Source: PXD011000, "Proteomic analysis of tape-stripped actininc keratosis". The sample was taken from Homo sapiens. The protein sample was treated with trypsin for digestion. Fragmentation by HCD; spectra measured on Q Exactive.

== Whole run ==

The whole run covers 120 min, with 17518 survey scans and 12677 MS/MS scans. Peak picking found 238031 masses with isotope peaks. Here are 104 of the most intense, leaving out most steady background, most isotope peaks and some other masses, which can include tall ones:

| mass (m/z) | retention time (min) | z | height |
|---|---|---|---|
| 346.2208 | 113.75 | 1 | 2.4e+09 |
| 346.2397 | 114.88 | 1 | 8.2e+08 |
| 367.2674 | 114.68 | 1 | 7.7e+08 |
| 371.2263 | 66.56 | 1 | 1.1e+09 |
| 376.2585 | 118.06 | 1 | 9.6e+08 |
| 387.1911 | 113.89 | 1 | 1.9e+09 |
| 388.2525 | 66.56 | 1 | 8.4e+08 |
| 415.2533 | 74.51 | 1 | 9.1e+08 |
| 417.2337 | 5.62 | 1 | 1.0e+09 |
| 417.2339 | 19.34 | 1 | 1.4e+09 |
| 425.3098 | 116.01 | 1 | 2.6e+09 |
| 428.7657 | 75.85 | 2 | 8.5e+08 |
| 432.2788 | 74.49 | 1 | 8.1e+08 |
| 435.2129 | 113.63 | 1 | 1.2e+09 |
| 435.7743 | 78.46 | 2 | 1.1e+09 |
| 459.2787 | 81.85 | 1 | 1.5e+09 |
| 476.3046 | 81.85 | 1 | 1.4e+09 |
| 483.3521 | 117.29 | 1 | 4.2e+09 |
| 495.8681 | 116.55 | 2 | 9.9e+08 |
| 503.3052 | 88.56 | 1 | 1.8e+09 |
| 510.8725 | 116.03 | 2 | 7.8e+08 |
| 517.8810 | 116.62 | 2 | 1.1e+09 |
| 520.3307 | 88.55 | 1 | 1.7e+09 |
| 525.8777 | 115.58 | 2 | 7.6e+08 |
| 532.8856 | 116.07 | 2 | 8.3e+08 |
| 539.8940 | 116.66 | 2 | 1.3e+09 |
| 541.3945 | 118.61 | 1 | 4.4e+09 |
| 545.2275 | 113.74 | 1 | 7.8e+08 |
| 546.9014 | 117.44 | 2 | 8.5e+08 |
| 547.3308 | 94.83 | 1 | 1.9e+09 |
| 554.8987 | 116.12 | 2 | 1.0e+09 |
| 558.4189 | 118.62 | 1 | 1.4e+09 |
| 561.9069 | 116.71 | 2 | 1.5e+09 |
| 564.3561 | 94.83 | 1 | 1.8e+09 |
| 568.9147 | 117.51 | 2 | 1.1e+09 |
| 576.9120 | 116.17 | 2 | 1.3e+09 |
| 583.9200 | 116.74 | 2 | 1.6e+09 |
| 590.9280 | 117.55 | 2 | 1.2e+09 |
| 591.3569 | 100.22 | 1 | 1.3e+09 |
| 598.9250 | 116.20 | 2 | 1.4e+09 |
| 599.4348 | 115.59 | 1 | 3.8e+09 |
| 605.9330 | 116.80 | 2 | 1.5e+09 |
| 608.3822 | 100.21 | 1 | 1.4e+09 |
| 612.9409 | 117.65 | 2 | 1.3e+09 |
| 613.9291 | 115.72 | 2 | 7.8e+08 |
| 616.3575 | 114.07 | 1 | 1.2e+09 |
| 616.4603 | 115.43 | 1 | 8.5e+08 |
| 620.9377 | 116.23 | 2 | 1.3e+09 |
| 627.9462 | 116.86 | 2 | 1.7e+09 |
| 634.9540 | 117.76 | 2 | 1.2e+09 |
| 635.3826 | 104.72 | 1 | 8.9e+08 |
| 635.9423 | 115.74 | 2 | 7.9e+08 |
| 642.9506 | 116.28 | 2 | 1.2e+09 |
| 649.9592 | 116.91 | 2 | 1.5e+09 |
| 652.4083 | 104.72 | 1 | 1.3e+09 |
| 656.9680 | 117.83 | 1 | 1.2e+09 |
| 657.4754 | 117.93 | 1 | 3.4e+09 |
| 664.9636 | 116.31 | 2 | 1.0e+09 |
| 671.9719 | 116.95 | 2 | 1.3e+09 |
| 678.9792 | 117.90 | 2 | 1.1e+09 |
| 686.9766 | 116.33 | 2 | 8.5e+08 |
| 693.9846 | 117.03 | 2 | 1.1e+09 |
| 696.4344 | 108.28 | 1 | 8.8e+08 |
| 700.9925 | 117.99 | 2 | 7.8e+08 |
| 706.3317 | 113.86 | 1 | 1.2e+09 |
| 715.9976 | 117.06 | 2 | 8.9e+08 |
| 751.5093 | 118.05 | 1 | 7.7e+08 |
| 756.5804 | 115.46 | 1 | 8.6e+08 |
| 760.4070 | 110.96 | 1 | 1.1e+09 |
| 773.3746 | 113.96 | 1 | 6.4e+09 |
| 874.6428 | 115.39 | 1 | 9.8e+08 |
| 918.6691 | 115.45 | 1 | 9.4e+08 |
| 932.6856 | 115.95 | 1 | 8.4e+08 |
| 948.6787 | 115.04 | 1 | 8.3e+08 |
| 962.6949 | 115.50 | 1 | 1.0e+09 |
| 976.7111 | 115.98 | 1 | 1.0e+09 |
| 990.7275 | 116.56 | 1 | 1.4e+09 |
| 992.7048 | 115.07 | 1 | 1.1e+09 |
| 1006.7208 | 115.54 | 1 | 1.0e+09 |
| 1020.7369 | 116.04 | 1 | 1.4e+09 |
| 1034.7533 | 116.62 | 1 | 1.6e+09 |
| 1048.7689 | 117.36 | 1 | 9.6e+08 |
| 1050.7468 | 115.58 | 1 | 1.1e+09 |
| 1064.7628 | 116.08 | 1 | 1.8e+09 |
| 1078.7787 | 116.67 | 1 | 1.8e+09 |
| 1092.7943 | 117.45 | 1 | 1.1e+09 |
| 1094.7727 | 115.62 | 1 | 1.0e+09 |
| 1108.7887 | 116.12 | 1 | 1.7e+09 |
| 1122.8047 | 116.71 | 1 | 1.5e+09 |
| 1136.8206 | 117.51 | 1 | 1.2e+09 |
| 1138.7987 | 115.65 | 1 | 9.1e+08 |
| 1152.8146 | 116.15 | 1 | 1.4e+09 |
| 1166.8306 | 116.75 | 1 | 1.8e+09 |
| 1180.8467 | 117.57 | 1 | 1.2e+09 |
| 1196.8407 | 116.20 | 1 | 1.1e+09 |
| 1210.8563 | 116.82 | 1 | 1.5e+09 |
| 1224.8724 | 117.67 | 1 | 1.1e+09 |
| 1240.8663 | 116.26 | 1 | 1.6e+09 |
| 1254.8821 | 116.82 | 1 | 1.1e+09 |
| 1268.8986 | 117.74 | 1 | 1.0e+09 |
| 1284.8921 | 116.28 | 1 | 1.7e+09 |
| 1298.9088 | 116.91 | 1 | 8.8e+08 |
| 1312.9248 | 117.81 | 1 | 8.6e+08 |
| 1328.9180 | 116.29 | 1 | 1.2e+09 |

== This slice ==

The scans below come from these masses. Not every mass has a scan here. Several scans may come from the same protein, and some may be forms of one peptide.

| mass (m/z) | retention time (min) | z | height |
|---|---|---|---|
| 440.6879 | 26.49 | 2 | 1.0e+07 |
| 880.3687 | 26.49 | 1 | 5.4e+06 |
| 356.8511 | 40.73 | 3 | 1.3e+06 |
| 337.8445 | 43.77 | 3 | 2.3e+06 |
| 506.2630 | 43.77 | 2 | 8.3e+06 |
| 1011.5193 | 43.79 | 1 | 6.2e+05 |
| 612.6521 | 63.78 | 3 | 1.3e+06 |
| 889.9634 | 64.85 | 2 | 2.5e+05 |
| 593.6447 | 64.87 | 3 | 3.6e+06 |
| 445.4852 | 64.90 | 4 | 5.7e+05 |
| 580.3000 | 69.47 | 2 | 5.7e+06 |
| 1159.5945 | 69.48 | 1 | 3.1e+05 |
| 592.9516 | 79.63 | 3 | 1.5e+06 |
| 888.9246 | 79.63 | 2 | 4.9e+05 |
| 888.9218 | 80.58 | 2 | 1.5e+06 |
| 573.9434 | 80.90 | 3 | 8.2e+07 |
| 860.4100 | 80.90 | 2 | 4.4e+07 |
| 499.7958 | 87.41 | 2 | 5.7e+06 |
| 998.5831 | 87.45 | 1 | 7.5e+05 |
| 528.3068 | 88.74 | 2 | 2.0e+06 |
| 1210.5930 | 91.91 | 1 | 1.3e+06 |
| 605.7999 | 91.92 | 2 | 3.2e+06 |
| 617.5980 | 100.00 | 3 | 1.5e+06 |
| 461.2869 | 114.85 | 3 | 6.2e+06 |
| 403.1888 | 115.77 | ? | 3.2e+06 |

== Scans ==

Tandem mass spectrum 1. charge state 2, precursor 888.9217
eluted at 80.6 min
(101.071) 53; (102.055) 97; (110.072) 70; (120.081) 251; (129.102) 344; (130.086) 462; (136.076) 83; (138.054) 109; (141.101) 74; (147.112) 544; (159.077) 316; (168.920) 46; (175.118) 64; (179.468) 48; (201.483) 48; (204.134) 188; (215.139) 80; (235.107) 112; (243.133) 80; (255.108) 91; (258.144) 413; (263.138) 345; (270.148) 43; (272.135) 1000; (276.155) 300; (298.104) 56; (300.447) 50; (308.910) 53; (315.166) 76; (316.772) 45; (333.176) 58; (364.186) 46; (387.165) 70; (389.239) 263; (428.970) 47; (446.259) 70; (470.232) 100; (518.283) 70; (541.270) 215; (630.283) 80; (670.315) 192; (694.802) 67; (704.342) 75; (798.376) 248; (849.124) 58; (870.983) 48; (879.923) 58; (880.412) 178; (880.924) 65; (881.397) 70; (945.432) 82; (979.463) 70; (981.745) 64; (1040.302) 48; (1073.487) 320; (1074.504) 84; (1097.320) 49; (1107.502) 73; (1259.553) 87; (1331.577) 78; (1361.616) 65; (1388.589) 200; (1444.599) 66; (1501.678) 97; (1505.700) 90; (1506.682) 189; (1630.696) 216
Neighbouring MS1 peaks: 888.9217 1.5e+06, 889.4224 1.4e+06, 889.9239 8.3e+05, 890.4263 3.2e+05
Peptide candidates:
- RDPTAEQFQE[Carbamidomethyl]ELEK - 90%
Source protein: Caspase-14 (CASP14, P31944)
Peak assignments: {"147.112": "y1", "276.155": "y2", "389.239": "y3", "518.283": "y4", "704.342": "y5", "979.463": "y7", "1505.700": "y12", "272.135": "b2", "470.232": "b4", "541.270": "b5", "670.315": "b6", "798.376": "b7", "945.432": "b8", "1073.487": "b9", "1259.553": "b10", "630.283": "b10^2", "1388.589": "b11", "694.802": "b11^2", "1501.678": "b12", "1630.696": "b13", "129.102": "y1-H2O", "130.086": "y1-NH3", "258.144": "y2-H2O", "255.108": "b2-NH3", "879.923": "precursor-H2O^2", "880.412": "precursor-NH3^2", "215.139": "internal EL-CO", "243.133": "internal EL", "101.071": "immonium Q", "102.055": "immonium E", "120.081": "immonium F"}

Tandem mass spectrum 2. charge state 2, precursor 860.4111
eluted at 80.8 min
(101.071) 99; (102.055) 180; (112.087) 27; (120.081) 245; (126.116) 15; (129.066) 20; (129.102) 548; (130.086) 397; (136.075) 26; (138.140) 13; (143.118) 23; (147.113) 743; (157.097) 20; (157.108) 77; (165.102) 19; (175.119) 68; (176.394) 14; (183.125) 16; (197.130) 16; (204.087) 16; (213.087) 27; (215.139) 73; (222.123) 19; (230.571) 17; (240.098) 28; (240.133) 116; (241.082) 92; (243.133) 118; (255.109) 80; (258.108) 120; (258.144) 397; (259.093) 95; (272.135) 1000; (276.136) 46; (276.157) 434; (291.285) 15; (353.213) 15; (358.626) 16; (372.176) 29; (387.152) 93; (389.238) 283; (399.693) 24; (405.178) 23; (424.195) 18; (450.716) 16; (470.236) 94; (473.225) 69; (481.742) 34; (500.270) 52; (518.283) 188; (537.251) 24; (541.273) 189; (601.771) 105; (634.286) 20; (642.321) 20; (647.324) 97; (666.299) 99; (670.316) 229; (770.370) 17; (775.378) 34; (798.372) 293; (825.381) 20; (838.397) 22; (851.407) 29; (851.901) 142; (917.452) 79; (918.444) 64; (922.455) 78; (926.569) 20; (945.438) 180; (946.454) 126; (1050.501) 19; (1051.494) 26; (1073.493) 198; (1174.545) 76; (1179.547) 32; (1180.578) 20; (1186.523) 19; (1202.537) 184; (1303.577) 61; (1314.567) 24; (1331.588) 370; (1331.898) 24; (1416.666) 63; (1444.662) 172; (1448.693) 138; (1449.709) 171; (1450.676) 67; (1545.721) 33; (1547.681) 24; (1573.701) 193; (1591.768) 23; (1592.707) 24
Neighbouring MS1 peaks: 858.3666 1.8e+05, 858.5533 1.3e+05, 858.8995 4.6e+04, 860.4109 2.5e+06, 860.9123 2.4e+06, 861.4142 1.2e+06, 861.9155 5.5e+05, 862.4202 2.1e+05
Compared with scan 1, this peptide measures about 57.02 Da lighter. Recurring here: scan 1's b6, b7, b8, b9, y1, y2, y3 and y4. Shifted by that mass, divided by the ion's charge: scan 1's b10 to 1202.537, b10^2 to 601.771, b11 to 1331.588, b11^2 to 666.299, b12 to 1444.662.
Peptide candidates:
- RDPTAEQFQEELEK - 99%
Source protein: Caspase-14 (CASP14, P31944)
Peak assignments: {"147.113": "y1", "276.157": "y2", "389.238": "y3", "518.283": "y4", "647.324": "y5", "775.378": "y6", "922.455": "y7", "1050.501": "y8", "1179.547": "y9", "1448.693": "y12", "272.135": "b2", "470.236": "b4", "541.273": "b5", "670.316": "b6", "798.372": "b7", "399.693": "b7^2", "945.438": "b8", "473.225": "b8^2", "1073.493": "b9", "537.251": "b9^2", "1202.537": "b10", "601.771": "b10^2", "1331.588": "b11", "666.299": "b11^2", "1444.662": "b12", "1573.701": "b13", "129.102": "y1-H2O", "130.086": "y1-NH3", "258.144": "y2-H2O", "500.270": "y4-H2O", "1545.721": "y13-H2O", "255.109": "b2-NH3", "1314.567": "b11-NH3", "642.321": "a6", "917.452": "a8", "1174.545": "a10", "1416.666": "a12", "851.407": "precursor-H2O^2", "851.901": "precursor-NH3^2", "213.087": "internal DP", "215.139": "internal EL-CO", "240.098": "internal EQ-H2O", "241.082": "internal EE-H2O", "243.133": "internal EL", "258.108": "internal EQ", "259.093": "internal EE", "276.136": "internal QF", "372.176": "internal EEL", "387.152": "internal QEE", "405.178": "internal EQF", "101.071": "immonium Q", "102.055": "immonium E", "112.087": "immonium R-NH3", "120.081": "immonium F", "1449.709": "y12 isotope"}

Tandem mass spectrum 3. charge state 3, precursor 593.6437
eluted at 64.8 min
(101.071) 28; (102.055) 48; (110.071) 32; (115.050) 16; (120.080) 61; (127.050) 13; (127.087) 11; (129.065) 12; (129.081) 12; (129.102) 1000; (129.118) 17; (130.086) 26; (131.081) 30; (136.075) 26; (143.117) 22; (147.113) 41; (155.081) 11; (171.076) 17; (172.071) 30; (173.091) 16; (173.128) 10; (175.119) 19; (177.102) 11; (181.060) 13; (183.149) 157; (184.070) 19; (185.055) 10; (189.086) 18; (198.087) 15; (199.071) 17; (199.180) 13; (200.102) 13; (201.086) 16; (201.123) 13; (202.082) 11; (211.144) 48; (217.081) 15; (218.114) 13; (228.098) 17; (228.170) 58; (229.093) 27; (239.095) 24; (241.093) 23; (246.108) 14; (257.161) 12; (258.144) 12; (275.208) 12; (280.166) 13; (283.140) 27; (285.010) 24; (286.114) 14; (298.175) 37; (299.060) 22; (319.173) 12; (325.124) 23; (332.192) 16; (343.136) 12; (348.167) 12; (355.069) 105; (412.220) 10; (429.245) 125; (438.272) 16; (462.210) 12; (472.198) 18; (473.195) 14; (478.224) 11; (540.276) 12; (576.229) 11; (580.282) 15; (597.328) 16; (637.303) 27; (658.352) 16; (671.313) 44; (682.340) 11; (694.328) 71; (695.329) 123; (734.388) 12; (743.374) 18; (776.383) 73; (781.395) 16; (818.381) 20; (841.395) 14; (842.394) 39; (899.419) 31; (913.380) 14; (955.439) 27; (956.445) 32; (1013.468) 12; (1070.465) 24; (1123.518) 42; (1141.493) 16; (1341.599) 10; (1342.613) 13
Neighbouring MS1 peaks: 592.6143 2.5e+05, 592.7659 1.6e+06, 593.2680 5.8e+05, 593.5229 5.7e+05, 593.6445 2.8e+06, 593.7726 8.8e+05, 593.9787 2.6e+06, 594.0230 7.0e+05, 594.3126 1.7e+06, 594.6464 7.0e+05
Peptide candidates:
- VKPISLADHC[Carbamidomethyl]TQPGQK - 99%
Source protein: Kallikrein-8 (KLK8, O60259)
Peak assignments: {"147.113": "y1", "332.192": "y3", "429.245": "y4", "658.352": "y6", "818.381": "y7", "955.439": "y8", "478.224": "y8^2", "1070.465": "y9", "1141.493": "y10", "671.313": "y12^2", "776.383": "y14^2", "228.170": "b2", "129.102": "y1-H2O", "130.086": "y1-NH3", "257.161": "y2-H2O", "258.144": "y2-NH3", "412.220": "y4-NH3", "540.276": "y5-NH3", "211.144": "b2-NH3", "101.071": "immonium Q", "110.071": "immonium H", "956.445": "y8 isotope"}

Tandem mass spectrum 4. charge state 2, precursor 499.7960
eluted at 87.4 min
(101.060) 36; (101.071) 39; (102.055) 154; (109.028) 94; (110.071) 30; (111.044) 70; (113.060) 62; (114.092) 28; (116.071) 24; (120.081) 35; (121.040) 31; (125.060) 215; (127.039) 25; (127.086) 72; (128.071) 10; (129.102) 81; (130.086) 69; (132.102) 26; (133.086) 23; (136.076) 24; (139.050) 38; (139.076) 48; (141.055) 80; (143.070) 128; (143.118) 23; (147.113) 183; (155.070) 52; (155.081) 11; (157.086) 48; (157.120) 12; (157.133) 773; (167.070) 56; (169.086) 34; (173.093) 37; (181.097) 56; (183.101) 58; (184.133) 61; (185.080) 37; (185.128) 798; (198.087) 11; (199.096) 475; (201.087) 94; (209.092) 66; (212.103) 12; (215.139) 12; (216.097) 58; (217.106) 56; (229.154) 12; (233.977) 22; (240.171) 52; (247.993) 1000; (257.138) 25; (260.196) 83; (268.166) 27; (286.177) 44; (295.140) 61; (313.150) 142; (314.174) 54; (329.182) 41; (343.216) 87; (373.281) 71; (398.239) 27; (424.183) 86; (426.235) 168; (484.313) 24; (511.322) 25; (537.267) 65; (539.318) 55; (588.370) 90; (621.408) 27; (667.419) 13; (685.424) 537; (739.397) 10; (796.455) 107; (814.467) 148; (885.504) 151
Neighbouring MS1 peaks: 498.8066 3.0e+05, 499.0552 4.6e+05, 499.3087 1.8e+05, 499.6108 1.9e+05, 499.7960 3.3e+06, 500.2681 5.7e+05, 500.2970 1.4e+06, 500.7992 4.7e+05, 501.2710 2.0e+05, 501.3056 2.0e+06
Peptide candidates:
- LAEPSQLLK - 99%
Source protein: Junction plakoglobin (JUP, P14923)
Peak assignments: {"147.113": "y1", "260.196": "y2", "373.281": "y3", "588.370": "y5", "685.424": "y6", "343.216": "y6^2", "814.467": "y7", "885.504": "y8", "185.128": "b2", "314.174": "b3", "739.397": "b7", "129.102": "y1-H2O", "130.086": "y1-NH3", "484.313": "y4-NH3", "667.419": "y6-H2O", "796.455": "y7-H2O", "157.133": "a2", "286.177": "a3", "173.093": "internal AE-CO", "198.087": "internal SQ-H2O", "201.087": "internal AE", "216.097": "internal SQ", "295.140": "internal PSQ-H2O", "313.150": "internal PSQ", "329.182": "internal SQL", "426.235": "internal PSQL", "539.318": "internal PSQLL", "101.071": "immonium Q", "102.055": "immonium E"}

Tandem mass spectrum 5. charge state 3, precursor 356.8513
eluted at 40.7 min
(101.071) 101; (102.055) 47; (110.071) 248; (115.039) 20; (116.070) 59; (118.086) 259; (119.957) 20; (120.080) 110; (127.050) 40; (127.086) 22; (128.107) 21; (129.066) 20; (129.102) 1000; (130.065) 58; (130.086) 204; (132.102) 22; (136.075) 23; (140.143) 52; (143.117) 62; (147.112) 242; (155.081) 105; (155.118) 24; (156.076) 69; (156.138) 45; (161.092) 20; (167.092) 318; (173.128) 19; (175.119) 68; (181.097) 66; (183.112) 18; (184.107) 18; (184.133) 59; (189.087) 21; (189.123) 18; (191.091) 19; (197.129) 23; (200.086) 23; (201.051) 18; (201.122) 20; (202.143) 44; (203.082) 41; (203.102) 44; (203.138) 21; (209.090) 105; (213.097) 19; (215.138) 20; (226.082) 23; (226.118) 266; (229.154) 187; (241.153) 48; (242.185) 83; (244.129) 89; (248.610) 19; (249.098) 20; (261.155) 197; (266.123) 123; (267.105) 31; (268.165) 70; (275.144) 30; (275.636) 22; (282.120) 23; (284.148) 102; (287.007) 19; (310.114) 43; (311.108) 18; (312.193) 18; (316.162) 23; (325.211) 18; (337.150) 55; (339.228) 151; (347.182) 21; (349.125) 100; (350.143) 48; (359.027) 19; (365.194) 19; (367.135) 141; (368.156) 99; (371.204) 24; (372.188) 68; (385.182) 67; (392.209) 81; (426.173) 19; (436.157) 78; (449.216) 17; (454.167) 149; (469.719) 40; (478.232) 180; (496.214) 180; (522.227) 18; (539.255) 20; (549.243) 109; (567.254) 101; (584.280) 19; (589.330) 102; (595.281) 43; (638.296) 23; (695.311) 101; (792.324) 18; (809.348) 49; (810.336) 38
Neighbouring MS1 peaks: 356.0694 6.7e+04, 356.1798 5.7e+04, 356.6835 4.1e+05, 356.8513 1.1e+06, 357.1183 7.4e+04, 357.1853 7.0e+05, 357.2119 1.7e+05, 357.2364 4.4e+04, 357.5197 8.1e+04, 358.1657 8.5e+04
Peptide candidates:
- LGDH[Carbamidomethyl]SLQNK - 75%
- anything else - 25%
Source protein: Kallikrein-8 (KLK8, O60259), if the peptide is right
Peak assignments: {"147.112": "y1", "261.155": "y2", "589.330": "y5", "392.209": "y6^2", "478.232": "y8^2", "567.254": "b5", "129.102": "y1-H2O", "130.086": "y1-NH3", "244.129": "y2-NH3", "371.204": "y3-H2O", "372.188": "y3-NH3", "469.719": "y8-NH3^2", "549.243": "b5-H2O", "143.117": "a2", "539.255": "a5", "367.135": "internal GDH[Carbamidomethyl]", "454.167": "internal GDH[Carbamidomethyl]S", "101.071": "immonium Q", "110.071": "immonium H"}

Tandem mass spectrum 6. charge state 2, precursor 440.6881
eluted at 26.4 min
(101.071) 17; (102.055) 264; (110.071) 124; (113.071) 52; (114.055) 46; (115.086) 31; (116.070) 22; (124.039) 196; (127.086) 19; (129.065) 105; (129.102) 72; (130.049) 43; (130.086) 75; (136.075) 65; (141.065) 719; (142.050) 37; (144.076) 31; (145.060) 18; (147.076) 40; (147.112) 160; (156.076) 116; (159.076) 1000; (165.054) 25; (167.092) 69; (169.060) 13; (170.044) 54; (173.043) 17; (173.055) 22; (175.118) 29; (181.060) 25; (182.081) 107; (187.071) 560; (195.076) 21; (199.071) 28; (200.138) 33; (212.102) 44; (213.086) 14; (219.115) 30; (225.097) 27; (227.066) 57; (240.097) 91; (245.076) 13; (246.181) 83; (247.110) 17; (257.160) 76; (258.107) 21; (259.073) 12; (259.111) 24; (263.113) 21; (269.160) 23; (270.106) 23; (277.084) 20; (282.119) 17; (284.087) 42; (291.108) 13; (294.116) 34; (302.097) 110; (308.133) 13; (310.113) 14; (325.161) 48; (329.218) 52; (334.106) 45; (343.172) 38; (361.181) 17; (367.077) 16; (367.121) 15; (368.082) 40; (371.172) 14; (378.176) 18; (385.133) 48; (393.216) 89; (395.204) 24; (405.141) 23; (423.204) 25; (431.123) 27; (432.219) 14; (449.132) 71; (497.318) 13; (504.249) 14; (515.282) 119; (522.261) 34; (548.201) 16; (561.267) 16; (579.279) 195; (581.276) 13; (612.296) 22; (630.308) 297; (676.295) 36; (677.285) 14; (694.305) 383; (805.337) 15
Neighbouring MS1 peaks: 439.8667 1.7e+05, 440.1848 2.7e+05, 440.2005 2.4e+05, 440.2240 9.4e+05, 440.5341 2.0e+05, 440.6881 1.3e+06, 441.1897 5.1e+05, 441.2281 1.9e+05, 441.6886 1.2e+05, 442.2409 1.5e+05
Peptide candidates:
- GEDGEM[Oxidation]VK - 99%
Source protein: Caspase-14 (CASP14, P31944)
Peak assignments: {"147.112": "y1", "246.181": "y2", "393.216": "y3", "522.261": "y4", "579.279": "y5", "694.305": "y6", "187.071": "b2", "302.097": "b3", "129.102": "y1-H2O", "130.086": "y1-NH3", "329.218": "y3-CH4SO", "504.249": "y4-H2O", "515.282": "y5-CH4SO", "561.267": "y5-H2O", "630.308": "y6-CH4SO", "676.295": "y6-H2O", "677.285": "y6-NH3", "805.337": "y7-H2O", "169.060": "b2-H2O", "284.087": "b3-H2O", "159.076": "a2", "145.060": "internal DG-CO", "173.055": "internal DG", "219.115": "internal M[Oxidation]V-CO", "227.066": "internal ED-H2O", "245.076": "internal ED", "247.110": "internal M[Oxidation]V", "259.073": "internal EM[Oxidation]-H2O", "277.084": "internal EM[Oxidation]", "334.106": "internal GEM[Oxidation]", "449.132": "internal DGEM[Oxidation]", "102.055": "immonium E"}

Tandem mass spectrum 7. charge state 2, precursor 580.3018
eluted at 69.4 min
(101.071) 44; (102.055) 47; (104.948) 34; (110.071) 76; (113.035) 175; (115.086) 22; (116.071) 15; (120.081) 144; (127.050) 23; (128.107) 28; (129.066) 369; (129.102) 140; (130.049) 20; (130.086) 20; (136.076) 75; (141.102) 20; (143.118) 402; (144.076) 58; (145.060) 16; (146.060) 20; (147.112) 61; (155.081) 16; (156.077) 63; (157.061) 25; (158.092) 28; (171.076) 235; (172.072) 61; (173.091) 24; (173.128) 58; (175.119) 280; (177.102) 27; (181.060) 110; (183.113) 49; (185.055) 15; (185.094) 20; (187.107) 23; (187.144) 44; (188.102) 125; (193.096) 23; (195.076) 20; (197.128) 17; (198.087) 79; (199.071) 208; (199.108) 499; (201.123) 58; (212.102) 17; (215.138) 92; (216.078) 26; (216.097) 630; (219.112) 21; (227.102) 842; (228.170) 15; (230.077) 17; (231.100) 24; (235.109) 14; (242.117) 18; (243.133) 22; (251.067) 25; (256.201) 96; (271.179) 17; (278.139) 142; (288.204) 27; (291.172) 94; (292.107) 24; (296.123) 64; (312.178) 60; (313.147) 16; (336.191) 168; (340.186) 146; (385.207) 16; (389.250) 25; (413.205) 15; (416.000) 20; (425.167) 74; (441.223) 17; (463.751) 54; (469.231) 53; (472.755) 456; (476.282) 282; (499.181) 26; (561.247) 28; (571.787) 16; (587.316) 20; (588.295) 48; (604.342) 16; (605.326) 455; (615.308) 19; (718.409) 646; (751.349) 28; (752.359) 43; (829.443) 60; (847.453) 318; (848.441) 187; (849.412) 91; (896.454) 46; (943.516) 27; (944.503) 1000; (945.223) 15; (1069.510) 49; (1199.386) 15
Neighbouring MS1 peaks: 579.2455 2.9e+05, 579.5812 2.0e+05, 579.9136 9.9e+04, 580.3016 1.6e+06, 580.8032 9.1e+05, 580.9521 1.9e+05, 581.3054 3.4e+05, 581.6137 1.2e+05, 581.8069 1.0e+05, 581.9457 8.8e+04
Peptide candidates:
- TNPEIQ[Deamidated]STLR - 99%
Source protein: Caspase-14 (CASP14, P31944)
Peak assignments: {"175.119": "y1", "288.204": "y2", "389.250": "y3", "476.282": "y4", "605.326": "y5", "718.409": "y6", "847.453": "y7", "944.503": "y8", "472.755": "y8^2", "216.097": "b2", "313.147": "b3", "158.092": "y1-NH3", "271.179": "y2-NH3", "587.316": "y5-H2O", "588.295": "y5-NH3", "829.443": "y7-H2O", "463.751": "y8-H2O^2", "198.087": "b2-H2O", "199.071": "b2-NH3", "296.123": "b3-NH3", "425.167": "b4-NH3", "188.102": "a2", "571.787": "precursor-NH3^2", "187.144": "internal TL-CO", "197.128": "internal TL-H2O", "199.108": "internal PE-CO", "212.102": "internal NP", "215.138": "internal TL", "227.102": "internal PE", "243.133": "internal EI", "340.186": "internal PEI", "469.231": "internal PEIQ[Deamidated]", "102.055": "immonium E"}

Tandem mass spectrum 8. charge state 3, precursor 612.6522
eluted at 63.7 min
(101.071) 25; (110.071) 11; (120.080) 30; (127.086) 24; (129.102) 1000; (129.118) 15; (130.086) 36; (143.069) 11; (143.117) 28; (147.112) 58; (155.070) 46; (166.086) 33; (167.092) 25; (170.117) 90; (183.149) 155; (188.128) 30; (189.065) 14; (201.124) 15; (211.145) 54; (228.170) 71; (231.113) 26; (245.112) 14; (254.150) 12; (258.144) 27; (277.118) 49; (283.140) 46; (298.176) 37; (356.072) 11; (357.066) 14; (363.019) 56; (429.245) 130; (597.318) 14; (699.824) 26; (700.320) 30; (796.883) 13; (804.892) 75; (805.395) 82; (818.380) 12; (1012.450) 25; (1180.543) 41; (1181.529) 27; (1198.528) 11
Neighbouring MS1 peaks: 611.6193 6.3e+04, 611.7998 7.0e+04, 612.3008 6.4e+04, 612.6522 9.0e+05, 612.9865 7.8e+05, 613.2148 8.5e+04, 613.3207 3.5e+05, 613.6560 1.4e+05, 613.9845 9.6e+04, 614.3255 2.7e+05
Peptide candidates:
- VKPISLADH[Carbamidomethyl]C[Carbamidomethyl]TQPGQK - 40%
- anything else - 60%
Source protein: Kallikrein-8 (KLK8, O60259), if the peptide is right
Peak assignments: {"147.112": "y1", "429.245": "y4", "818.380": "y7", "1198.528": "y10", "699.824": "y12^2", "804.892": "y14^2", "228.170": "b2", "129.102": "y1-H2O", "130.086": "y1-NH3", "258.144": "y2-NH3", "211.145": "b2-NH3", "283.140": "internal QPG", "298.176": "internal PIS", "101.071": "immonium Q", "110.071": "immonium H", "700.320": "y12^2 isotope", "805.395": "y14^2 isotope"}

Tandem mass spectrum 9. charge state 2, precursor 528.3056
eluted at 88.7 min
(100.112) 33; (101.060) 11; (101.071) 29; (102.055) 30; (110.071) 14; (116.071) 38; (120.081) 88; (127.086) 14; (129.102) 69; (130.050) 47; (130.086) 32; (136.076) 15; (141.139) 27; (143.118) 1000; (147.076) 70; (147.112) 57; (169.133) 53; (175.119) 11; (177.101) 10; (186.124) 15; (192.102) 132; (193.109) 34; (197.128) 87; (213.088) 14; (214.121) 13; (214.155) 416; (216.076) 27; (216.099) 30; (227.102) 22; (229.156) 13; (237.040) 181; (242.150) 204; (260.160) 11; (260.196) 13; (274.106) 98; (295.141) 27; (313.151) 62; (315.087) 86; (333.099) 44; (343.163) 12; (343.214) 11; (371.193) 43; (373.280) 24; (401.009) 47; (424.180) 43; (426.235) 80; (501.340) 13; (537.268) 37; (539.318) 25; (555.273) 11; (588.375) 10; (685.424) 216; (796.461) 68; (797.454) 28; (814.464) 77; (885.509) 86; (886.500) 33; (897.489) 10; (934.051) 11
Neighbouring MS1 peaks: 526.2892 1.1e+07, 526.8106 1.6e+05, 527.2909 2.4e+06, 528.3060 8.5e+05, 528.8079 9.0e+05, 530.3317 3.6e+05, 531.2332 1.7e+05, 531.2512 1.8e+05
Compared with scan 4, the neutral mass is about 57.02 Da heavier. Recurring here: scan 4's y1, y2, y3, y5, y6, y6^2, y7 and y8. Moved by the same mass: scan 4's b2 to 242.150, b3 to 371.193.
Peptide candidates:
- [Carbamidomethyl]-LAEPSQLLK - 85%
- anything else - 15%
Source protein: Junction plakoglobin (JUP, P14923)
Peak assignments: {"147.112": "y1", "260.196": "y2", "373.280": "y3", "501.340": "y4", "588.375": "y5", "685.424": "y6", "343.214": "y6^2", "814.464": "y7", "885.509": "y8", "242.150": "b2", "371.193": "b3", "555.273": "b5", "129.102": "y1-H2O", "130.086": "y1-NH3", "796.461": "y7-H2O", "537.268": "b5-H2O", "143.118": "a1", "214.155": "a2", "216.099": "internal SQ", "227.102": "internal EP", "295.141": "internal PSQ-H2O", "313.151": "internal PSQ", "426.235": "internal PSQL", "539.318": "internal PSQLL", "101.071": "immonium Q", "102.055": "immonium E"}

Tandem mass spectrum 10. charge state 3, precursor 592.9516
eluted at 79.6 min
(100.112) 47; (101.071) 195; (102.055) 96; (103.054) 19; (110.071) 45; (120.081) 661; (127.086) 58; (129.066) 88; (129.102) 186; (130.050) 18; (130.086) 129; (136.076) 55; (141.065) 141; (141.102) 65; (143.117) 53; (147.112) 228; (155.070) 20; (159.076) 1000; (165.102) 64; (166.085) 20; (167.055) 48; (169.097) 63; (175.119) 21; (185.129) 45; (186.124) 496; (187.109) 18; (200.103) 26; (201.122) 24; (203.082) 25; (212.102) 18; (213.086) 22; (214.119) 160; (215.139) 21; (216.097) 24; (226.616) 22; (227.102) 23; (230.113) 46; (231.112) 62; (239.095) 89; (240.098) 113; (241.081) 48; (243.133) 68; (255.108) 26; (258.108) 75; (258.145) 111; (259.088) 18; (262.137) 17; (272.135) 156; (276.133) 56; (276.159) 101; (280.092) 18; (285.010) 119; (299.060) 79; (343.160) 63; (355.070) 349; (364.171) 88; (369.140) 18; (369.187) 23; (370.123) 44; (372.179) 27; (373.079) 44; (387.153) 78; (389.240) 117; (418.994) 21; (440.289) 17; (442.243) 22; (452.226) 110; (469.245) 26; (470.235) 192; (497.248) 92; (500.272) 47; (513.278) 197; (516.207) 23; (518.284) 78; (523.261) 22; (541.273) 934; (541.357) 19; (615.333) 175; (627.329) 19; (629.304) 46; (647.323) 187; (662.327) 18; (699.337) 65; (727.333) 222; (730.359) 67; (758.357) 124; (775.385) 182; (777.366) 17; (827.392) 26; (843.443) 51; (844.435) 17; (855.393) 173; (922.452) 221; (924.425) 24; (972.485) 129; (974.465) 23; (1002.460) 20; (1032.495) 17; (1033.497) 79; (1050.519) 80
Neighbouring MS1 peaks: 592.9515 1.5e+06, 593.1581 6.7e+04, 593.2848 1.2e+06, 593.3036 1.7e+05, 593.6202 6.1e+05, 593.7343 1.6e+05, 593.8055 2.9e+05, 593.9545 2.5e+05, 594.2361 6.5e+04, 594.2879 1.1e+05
The same neutral mass as scan 1, at another charge. A modification may sit on another residue here, which would move the fragments between the two sites. The peaks in common include scan 1's b2, b4, b5, y1, y2, y3 and y4.
Peptide candidates:
- RDPTAE[Carbamidomethyl]QFQEELEK - 90%
Source protein: Caspase-14 (CASP14, P31944)
Peak assignments: {"147.112": "y1", "276.159": "y2", "389.240": "y3", "518.284": "y4", "647.323": "y5", "775.385": "y6", "922.452": "y7", "1050.519": "y8", "272.135": "b2", "369.187": "b3", "470.235": "b4", "541.273": "b5", "727.333": "b6", "364.171": "b6^2", "855.393": "b7", "1002.460": "b8", "129.102": "y1-H2O", "130.086": "y1-NH3", "258.145": "y2-H2O", "500.272": "y4-H2O", "629.304": "y5-H2O", "758.357": "y6-NH3", "1032.495": "y8-H2O", "255.108": "b2-NH3", "452.226": "b4-H2O", "226.616": "b4-H2O^2", "523.261": "b5-H2O", "262.137": "b5-H2O^2", "442.243": "a4", "513.278": "a5", "699.337": "a6", "974.465": "a8", "213.086": "internal DP", "215.139": "internal EL-CO", "230.113": "internal AE[Carbamidomethyl]-CO", "240.098": "internal AE[Carbamidomethyl]-H2O", "243.133": "internal EL", "258.108": "internal AE[Carbamidomethyl]", "276.133": "internal QF", "369.140": "internal QEE-H2O", "372.179": "internal EEL", "387.153": "internal QEE", "101.071": "immonium Q", "102.055": "immonium E", "120.081": "immonium F"}

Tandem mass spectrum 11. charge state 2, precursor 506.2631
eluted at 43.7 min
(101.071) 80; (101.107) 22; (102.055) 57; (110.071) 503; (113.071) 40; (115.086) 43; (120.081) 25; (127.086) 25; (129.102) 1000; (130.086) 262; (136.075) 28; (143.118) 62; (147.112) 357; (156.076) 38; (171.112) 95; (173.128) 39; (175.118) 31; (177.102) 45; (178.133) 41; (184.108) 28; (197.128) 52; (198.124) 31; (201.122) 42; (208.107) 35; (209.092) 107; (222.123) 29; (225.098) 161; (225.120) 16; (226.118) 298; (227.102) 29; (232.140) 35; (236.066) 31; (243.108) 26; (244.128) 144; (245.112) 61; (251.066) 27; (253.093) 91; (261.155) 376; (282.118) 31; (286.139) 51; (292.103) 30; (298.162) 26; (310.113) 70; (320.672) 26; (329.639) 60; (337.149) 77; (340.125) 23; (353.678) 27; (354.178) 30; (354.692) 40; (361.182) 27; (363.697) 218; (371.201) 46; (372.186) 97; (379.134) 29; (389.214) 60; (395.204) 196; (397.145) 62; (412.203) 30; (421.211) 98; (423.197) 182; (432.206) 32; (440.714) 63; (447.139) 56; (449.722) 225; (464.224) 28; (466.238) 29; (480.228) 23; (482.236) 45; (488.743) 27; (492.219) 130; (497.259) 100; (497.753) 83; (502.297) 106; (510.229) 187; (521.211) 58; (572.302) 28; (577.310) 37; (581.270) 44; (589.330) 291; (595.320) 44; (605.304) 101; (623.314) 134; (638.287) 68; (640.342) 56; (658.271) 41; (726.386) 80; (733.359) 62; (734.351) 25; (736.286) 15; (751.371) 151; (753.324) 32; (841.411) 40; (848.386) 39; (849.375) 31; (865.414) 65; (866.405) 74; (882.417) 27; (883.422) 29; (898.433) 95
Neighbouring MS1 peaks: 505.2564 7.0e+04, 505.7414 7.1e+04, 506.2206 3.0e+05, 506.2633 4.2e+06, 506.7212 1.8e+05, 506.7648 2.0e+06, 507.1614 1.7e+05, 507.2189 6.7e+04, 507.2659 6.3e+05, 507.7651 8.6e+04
Peptide candidates:
- LGDHSLQNK - 99%
Source protein: Kallikrein-8 (KLK8, O60259)
Peak assignments: {"147.112": "y1", "261.155": "y2", "389.214": "y3", "502.297": "y4", "589.330": "y5", "726.386": "y6", "363.697": "y6^2", "841.411": "y7", "421.211": "y7^2", "898.433": "y8", "449.722": "y8^2", "171.112": "b2", "286.139": "b3", "423.197": "b4", "510.229": "b5", "623.314": "b6", "751.371": "b7", "865.414": "b8", "129.102": "y1-H2O", "130.086": "y1-NH3", "244.128": "y2-NH3", "371.201": "y3-H2O", "372.186": "y3-NH3", "572.302": "y5-NH3", "354.692": "y6-H2O^2", "412.203": "y7-H2O^2", "440.714": "y8-H2O^2", "492.219": "b5-H2O", "605.304": "b6-H2O", "733.359": "b7-H2O", "734.351": "b7-NH3", "848.386": "b8-NH3", "143.118": "a2", "395.204": "a4", "482.236": "a5", "595.320": "a6", "497.259": "precursor-H2O^2", "497.753": "precursor-NH3^2", "173.128": "internal SL-CO", "201.122": "internal SL", "225.098": "internal HS", "243.108": "internal QN", "253.093": "internal DH", "310.113": "internal GDH", "340.125": "internal DHS", "397.145": "internal GDHS", "466.238": "internal HSLQ", "101.071": "immonium Q", "101.107": "immonium K", "110.071": "immonium H"}

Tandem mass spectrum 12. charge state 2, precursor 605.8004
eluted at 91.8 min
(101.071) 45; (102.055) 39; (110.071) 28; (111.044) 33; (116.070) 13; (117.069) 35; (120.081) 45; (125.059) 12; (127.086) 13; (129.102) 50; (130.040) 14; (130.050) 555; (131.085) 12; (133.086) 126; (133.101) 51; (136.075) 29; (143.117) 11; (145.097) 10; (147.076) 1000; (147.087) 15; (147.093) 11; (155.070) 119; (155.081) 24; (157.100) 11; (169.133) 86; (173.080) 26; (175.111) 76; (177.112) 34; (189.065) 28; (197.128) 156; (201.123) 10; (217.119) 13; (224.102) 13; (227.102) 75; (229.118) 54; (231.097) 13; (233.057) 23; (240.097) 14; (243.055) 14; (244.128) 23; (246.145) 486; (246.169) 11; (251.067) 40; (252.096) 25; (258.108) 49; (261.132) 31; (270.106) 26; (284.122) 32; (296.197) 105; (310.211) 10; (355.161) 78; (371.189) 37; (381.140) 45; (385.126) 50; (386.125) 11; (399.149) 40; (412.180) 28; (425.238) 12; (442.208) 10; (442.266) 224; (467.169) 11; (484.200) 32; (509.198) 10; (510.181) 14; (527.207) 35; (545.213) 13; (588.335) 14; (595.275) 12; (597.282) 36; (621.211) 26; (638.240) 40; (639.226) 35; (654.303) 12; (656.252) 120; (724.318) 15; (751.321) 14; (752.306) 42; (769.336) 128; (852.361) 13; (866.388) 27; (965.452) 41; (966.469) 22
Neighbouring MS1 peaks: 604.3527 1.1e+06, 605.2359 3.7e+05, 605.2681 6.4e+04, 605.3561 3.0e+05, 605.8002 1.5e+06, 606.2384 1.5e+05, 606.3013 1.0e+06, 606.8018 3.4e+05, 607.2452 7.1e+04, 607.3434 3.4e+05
Peptide candidates:
- DGPEQEIPVVQ - 99%
Source protein: Kallikrein-8 (KLK8, O60259)
Peak assignments: {"147.076": "y1", "246.145": "y2", "442.266": "y4", "270.106": "b3", "399.149": "b4", "527.207": "b5", "656.252": "b6", "769.336": "b7", "866.388": "b8", "965.452": "b9", "130.050": "y1-NH3", "229.118": "y2-NH3", "425.238": "y4-NH3", "252.096": "b3-H2O", "381.140": "b4-H2O", "509.198": "b5-H2O", "510.181": "b5-NH3", "638.240": "b6-H2O", "639.226": "b6-NH3", "751.321": "b7-H2O", "752.306": "b7-NH3", "597.282": "precursor-NH3^2", "127.086": "internal GP-CO", "155.081": "internal GP", "169.133": "internal PV-CO", "197.128": "internal PV", "227.102": "internal PE", "240.097": "internal EQ-H2O", "258.108": "internal EQ", "284.122": "internal GPE", "296.197": "internal PVV", "310.211": "internal IPV", "355.161": "internal PEQ", "371.189": "internal QEI", "412.180": "internal GPEQ", "484.200": "internal PEQE", "101.071": "immonium Q", "102.055": "immonium E"}

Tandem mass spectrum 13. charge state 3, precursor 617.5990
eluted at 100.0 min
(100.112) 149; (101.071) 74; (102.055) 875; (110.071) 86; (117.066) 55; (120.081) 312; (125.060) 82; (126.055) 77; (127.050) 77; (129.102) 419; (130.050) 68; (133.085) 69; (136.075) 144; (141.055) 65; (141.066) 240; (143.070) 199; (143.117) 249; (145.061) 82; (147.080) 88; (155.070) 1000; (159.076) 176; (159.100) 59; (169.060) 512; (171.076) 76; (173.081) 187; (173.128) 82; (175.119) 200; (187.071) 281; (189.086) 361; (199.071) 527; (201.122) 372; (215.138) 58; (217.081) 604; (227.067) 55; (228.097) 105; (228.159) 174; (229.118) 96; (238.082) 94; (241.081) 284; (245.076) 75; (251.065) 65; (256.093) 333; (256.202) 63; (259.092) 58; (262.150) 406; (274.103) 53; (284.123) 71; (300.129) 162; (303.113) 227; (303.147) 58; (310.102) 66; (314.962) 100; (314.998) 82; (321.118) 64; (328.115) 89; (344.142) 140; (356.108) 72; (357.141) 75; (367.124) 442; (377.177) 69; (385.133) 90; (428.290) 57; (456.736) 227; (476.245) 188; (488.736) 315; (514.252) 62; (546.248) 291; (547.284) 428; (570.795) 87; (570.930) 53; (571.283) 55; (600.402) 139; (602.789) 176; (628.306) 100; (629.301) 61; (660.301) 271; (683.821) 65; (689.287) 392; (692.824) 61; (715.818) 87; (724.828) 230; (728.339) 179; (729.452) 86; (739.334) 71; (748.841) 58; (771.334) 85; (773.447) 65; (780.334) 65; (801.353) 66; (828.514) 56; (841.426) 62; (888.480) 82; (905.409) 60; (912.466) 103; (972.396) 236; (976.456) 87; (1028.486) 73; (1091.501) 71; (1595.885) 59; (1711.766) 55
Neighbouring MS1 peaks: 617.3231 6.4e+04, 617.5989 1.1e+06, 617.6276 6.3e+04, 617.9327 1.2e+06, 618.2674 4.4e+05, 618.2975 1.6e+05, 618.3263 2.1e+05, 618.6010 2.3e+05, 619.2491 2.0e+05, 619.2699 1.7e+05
Peptide candidates:
- EGSEEDLDALEH[Carbamidomethyl]M[Oxidation]FR - 60%
- EGSEEDLDALE[Carbamidomethyl]HM[Oxidation]FR - 15%
- anything else - 25%
The peaks do not settle the modification site.
Source protein: Caspase-14 (CASP14, P31944), if the peptide is right
Peak assignments under the best match: {"175.119": "y1", "976.456": "y7", "488.736": "y7^2", "1091.501": "y8", "546.248": "y8^2", "602.789": "y9^2", "660.301": "y10^2", "724.828": "y11^2", "187.071": "b2", "274.103": "b3", "841.426": "y6-CH4SO", "912.466": "y7-CH4SO", "456.736": "y7-CH4SO^2", "514.252": "y8-CH4SO^2", "570.795": "y9-CH4SO^2", "628.306": "y10-CH4SO^2", "692.824": "y11-CH4SO^2", "715.818": "y11-H2O^2", "780.334": "y12-H2O^2", "169.060": "b2-H2O", "256.093": "b3-H2O", "385.133": "b4-H2O", "102.055": "a1", "159.076": "a2", "344.142": "internal DLD", "110.071": "immonium H", "120.081": "immonium F"}

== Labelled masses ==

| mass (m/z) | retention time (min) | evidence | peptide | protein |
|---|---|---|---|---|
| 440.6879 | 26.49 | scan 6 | GEDGEM[Oxidation]VK | CASP14 |
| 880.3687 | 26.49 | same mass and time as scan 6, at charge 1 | GEDGEM[Oxidation]VK | CASP14 |
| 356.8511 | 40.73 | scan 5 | LGDH[Carbamidomethyl]SLQNK (uncertain) | KLK8, if the peptide is right |
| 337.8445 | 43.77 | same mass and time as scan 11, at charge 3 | LGDHSLQNK | KLK8 |
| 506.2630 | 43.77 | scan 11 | LGDHSLQNK | KLK8 |
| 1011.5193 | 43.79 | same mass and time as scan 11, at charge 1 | LGDHSLQNK | KLK8 |
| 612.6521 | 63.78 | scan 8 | VKPISLADH[Carbamidomethyl]C[Carbamidomethyl]TQPGQK (only a guess) | KLK8, if the peptide is right |
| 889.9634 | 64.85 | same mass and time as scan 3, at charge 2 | VKPISLADHC[Carbamidomethyl]TQPGQK | KLK8 |
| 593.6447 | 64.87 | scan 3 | VKPISLADHC[Carbamidomethyl]TQPGQK | KLK8 |
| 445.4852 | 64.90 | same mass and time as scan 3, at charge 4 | VKPISLADHC[Carbamidomethyl]TQPGQK | KLK8 |
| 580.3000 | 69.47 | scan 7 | TNPEIQ[Deamidated]STLR | CASP14 |
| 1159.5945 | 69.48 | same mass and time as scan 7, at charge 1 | TNPEIQ[Deamidated]STLR | CASP14 |
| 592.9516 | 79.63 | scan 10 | RDPTAE[Carbamidomethyl]QFQEELEK | CASP14 |
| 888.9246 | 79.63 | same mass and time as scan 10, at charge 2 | RDPTAE[Carbamidomethyl]QFQEELEK | CASP14 |
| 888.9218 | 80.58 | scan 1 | RDPTAEQFQE[Carbamidomethyl]ELEK | CASP14 |
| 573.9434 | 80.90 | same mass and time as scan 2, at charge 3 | RDPTAEQFQEELEK | CASP14 |
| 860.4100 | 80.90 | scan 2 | RDPTAEQFQEELEK | CASP14 |
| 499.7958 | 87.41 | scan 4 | LAEPSQLLK | JUP |
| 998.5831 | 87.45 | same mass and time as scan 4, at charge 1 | LAEPSQLLK | JUP |
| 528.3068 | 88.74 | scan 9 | [Carbamidomethyl]-LAEPSQLLK | JUP |
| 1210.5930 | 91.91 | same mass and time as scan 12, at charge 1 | DGPEQEIPVVQ | KLK8 |
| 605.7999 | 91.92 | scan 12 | DGPEQEIPVVQ | KLK8 |
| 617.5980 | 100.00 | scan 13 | EGSEEDLDALEH[Carbamidomethyl]M[Oxidation]FR (uncertain) | CASP14, if the peptide is right |
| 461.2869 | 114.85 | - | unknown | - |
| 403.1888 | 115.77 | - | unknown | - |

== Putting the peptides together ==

- Scans 1, 2, 6, 7 and 10: 3 peptides of Caspase-14 (CASP14, P31944). These scans cover residues 54-67, 97-104 and 227-236 of its 242 residues. Scan 13 may belong here too.
- Scans 3, 11 and 12: 3 peptides of Kallikrein-8 (KLK8, O60259). These scans cover residues 83-102 and 136-151 of its 260 residues. Scans 5 and 8 may belong here too.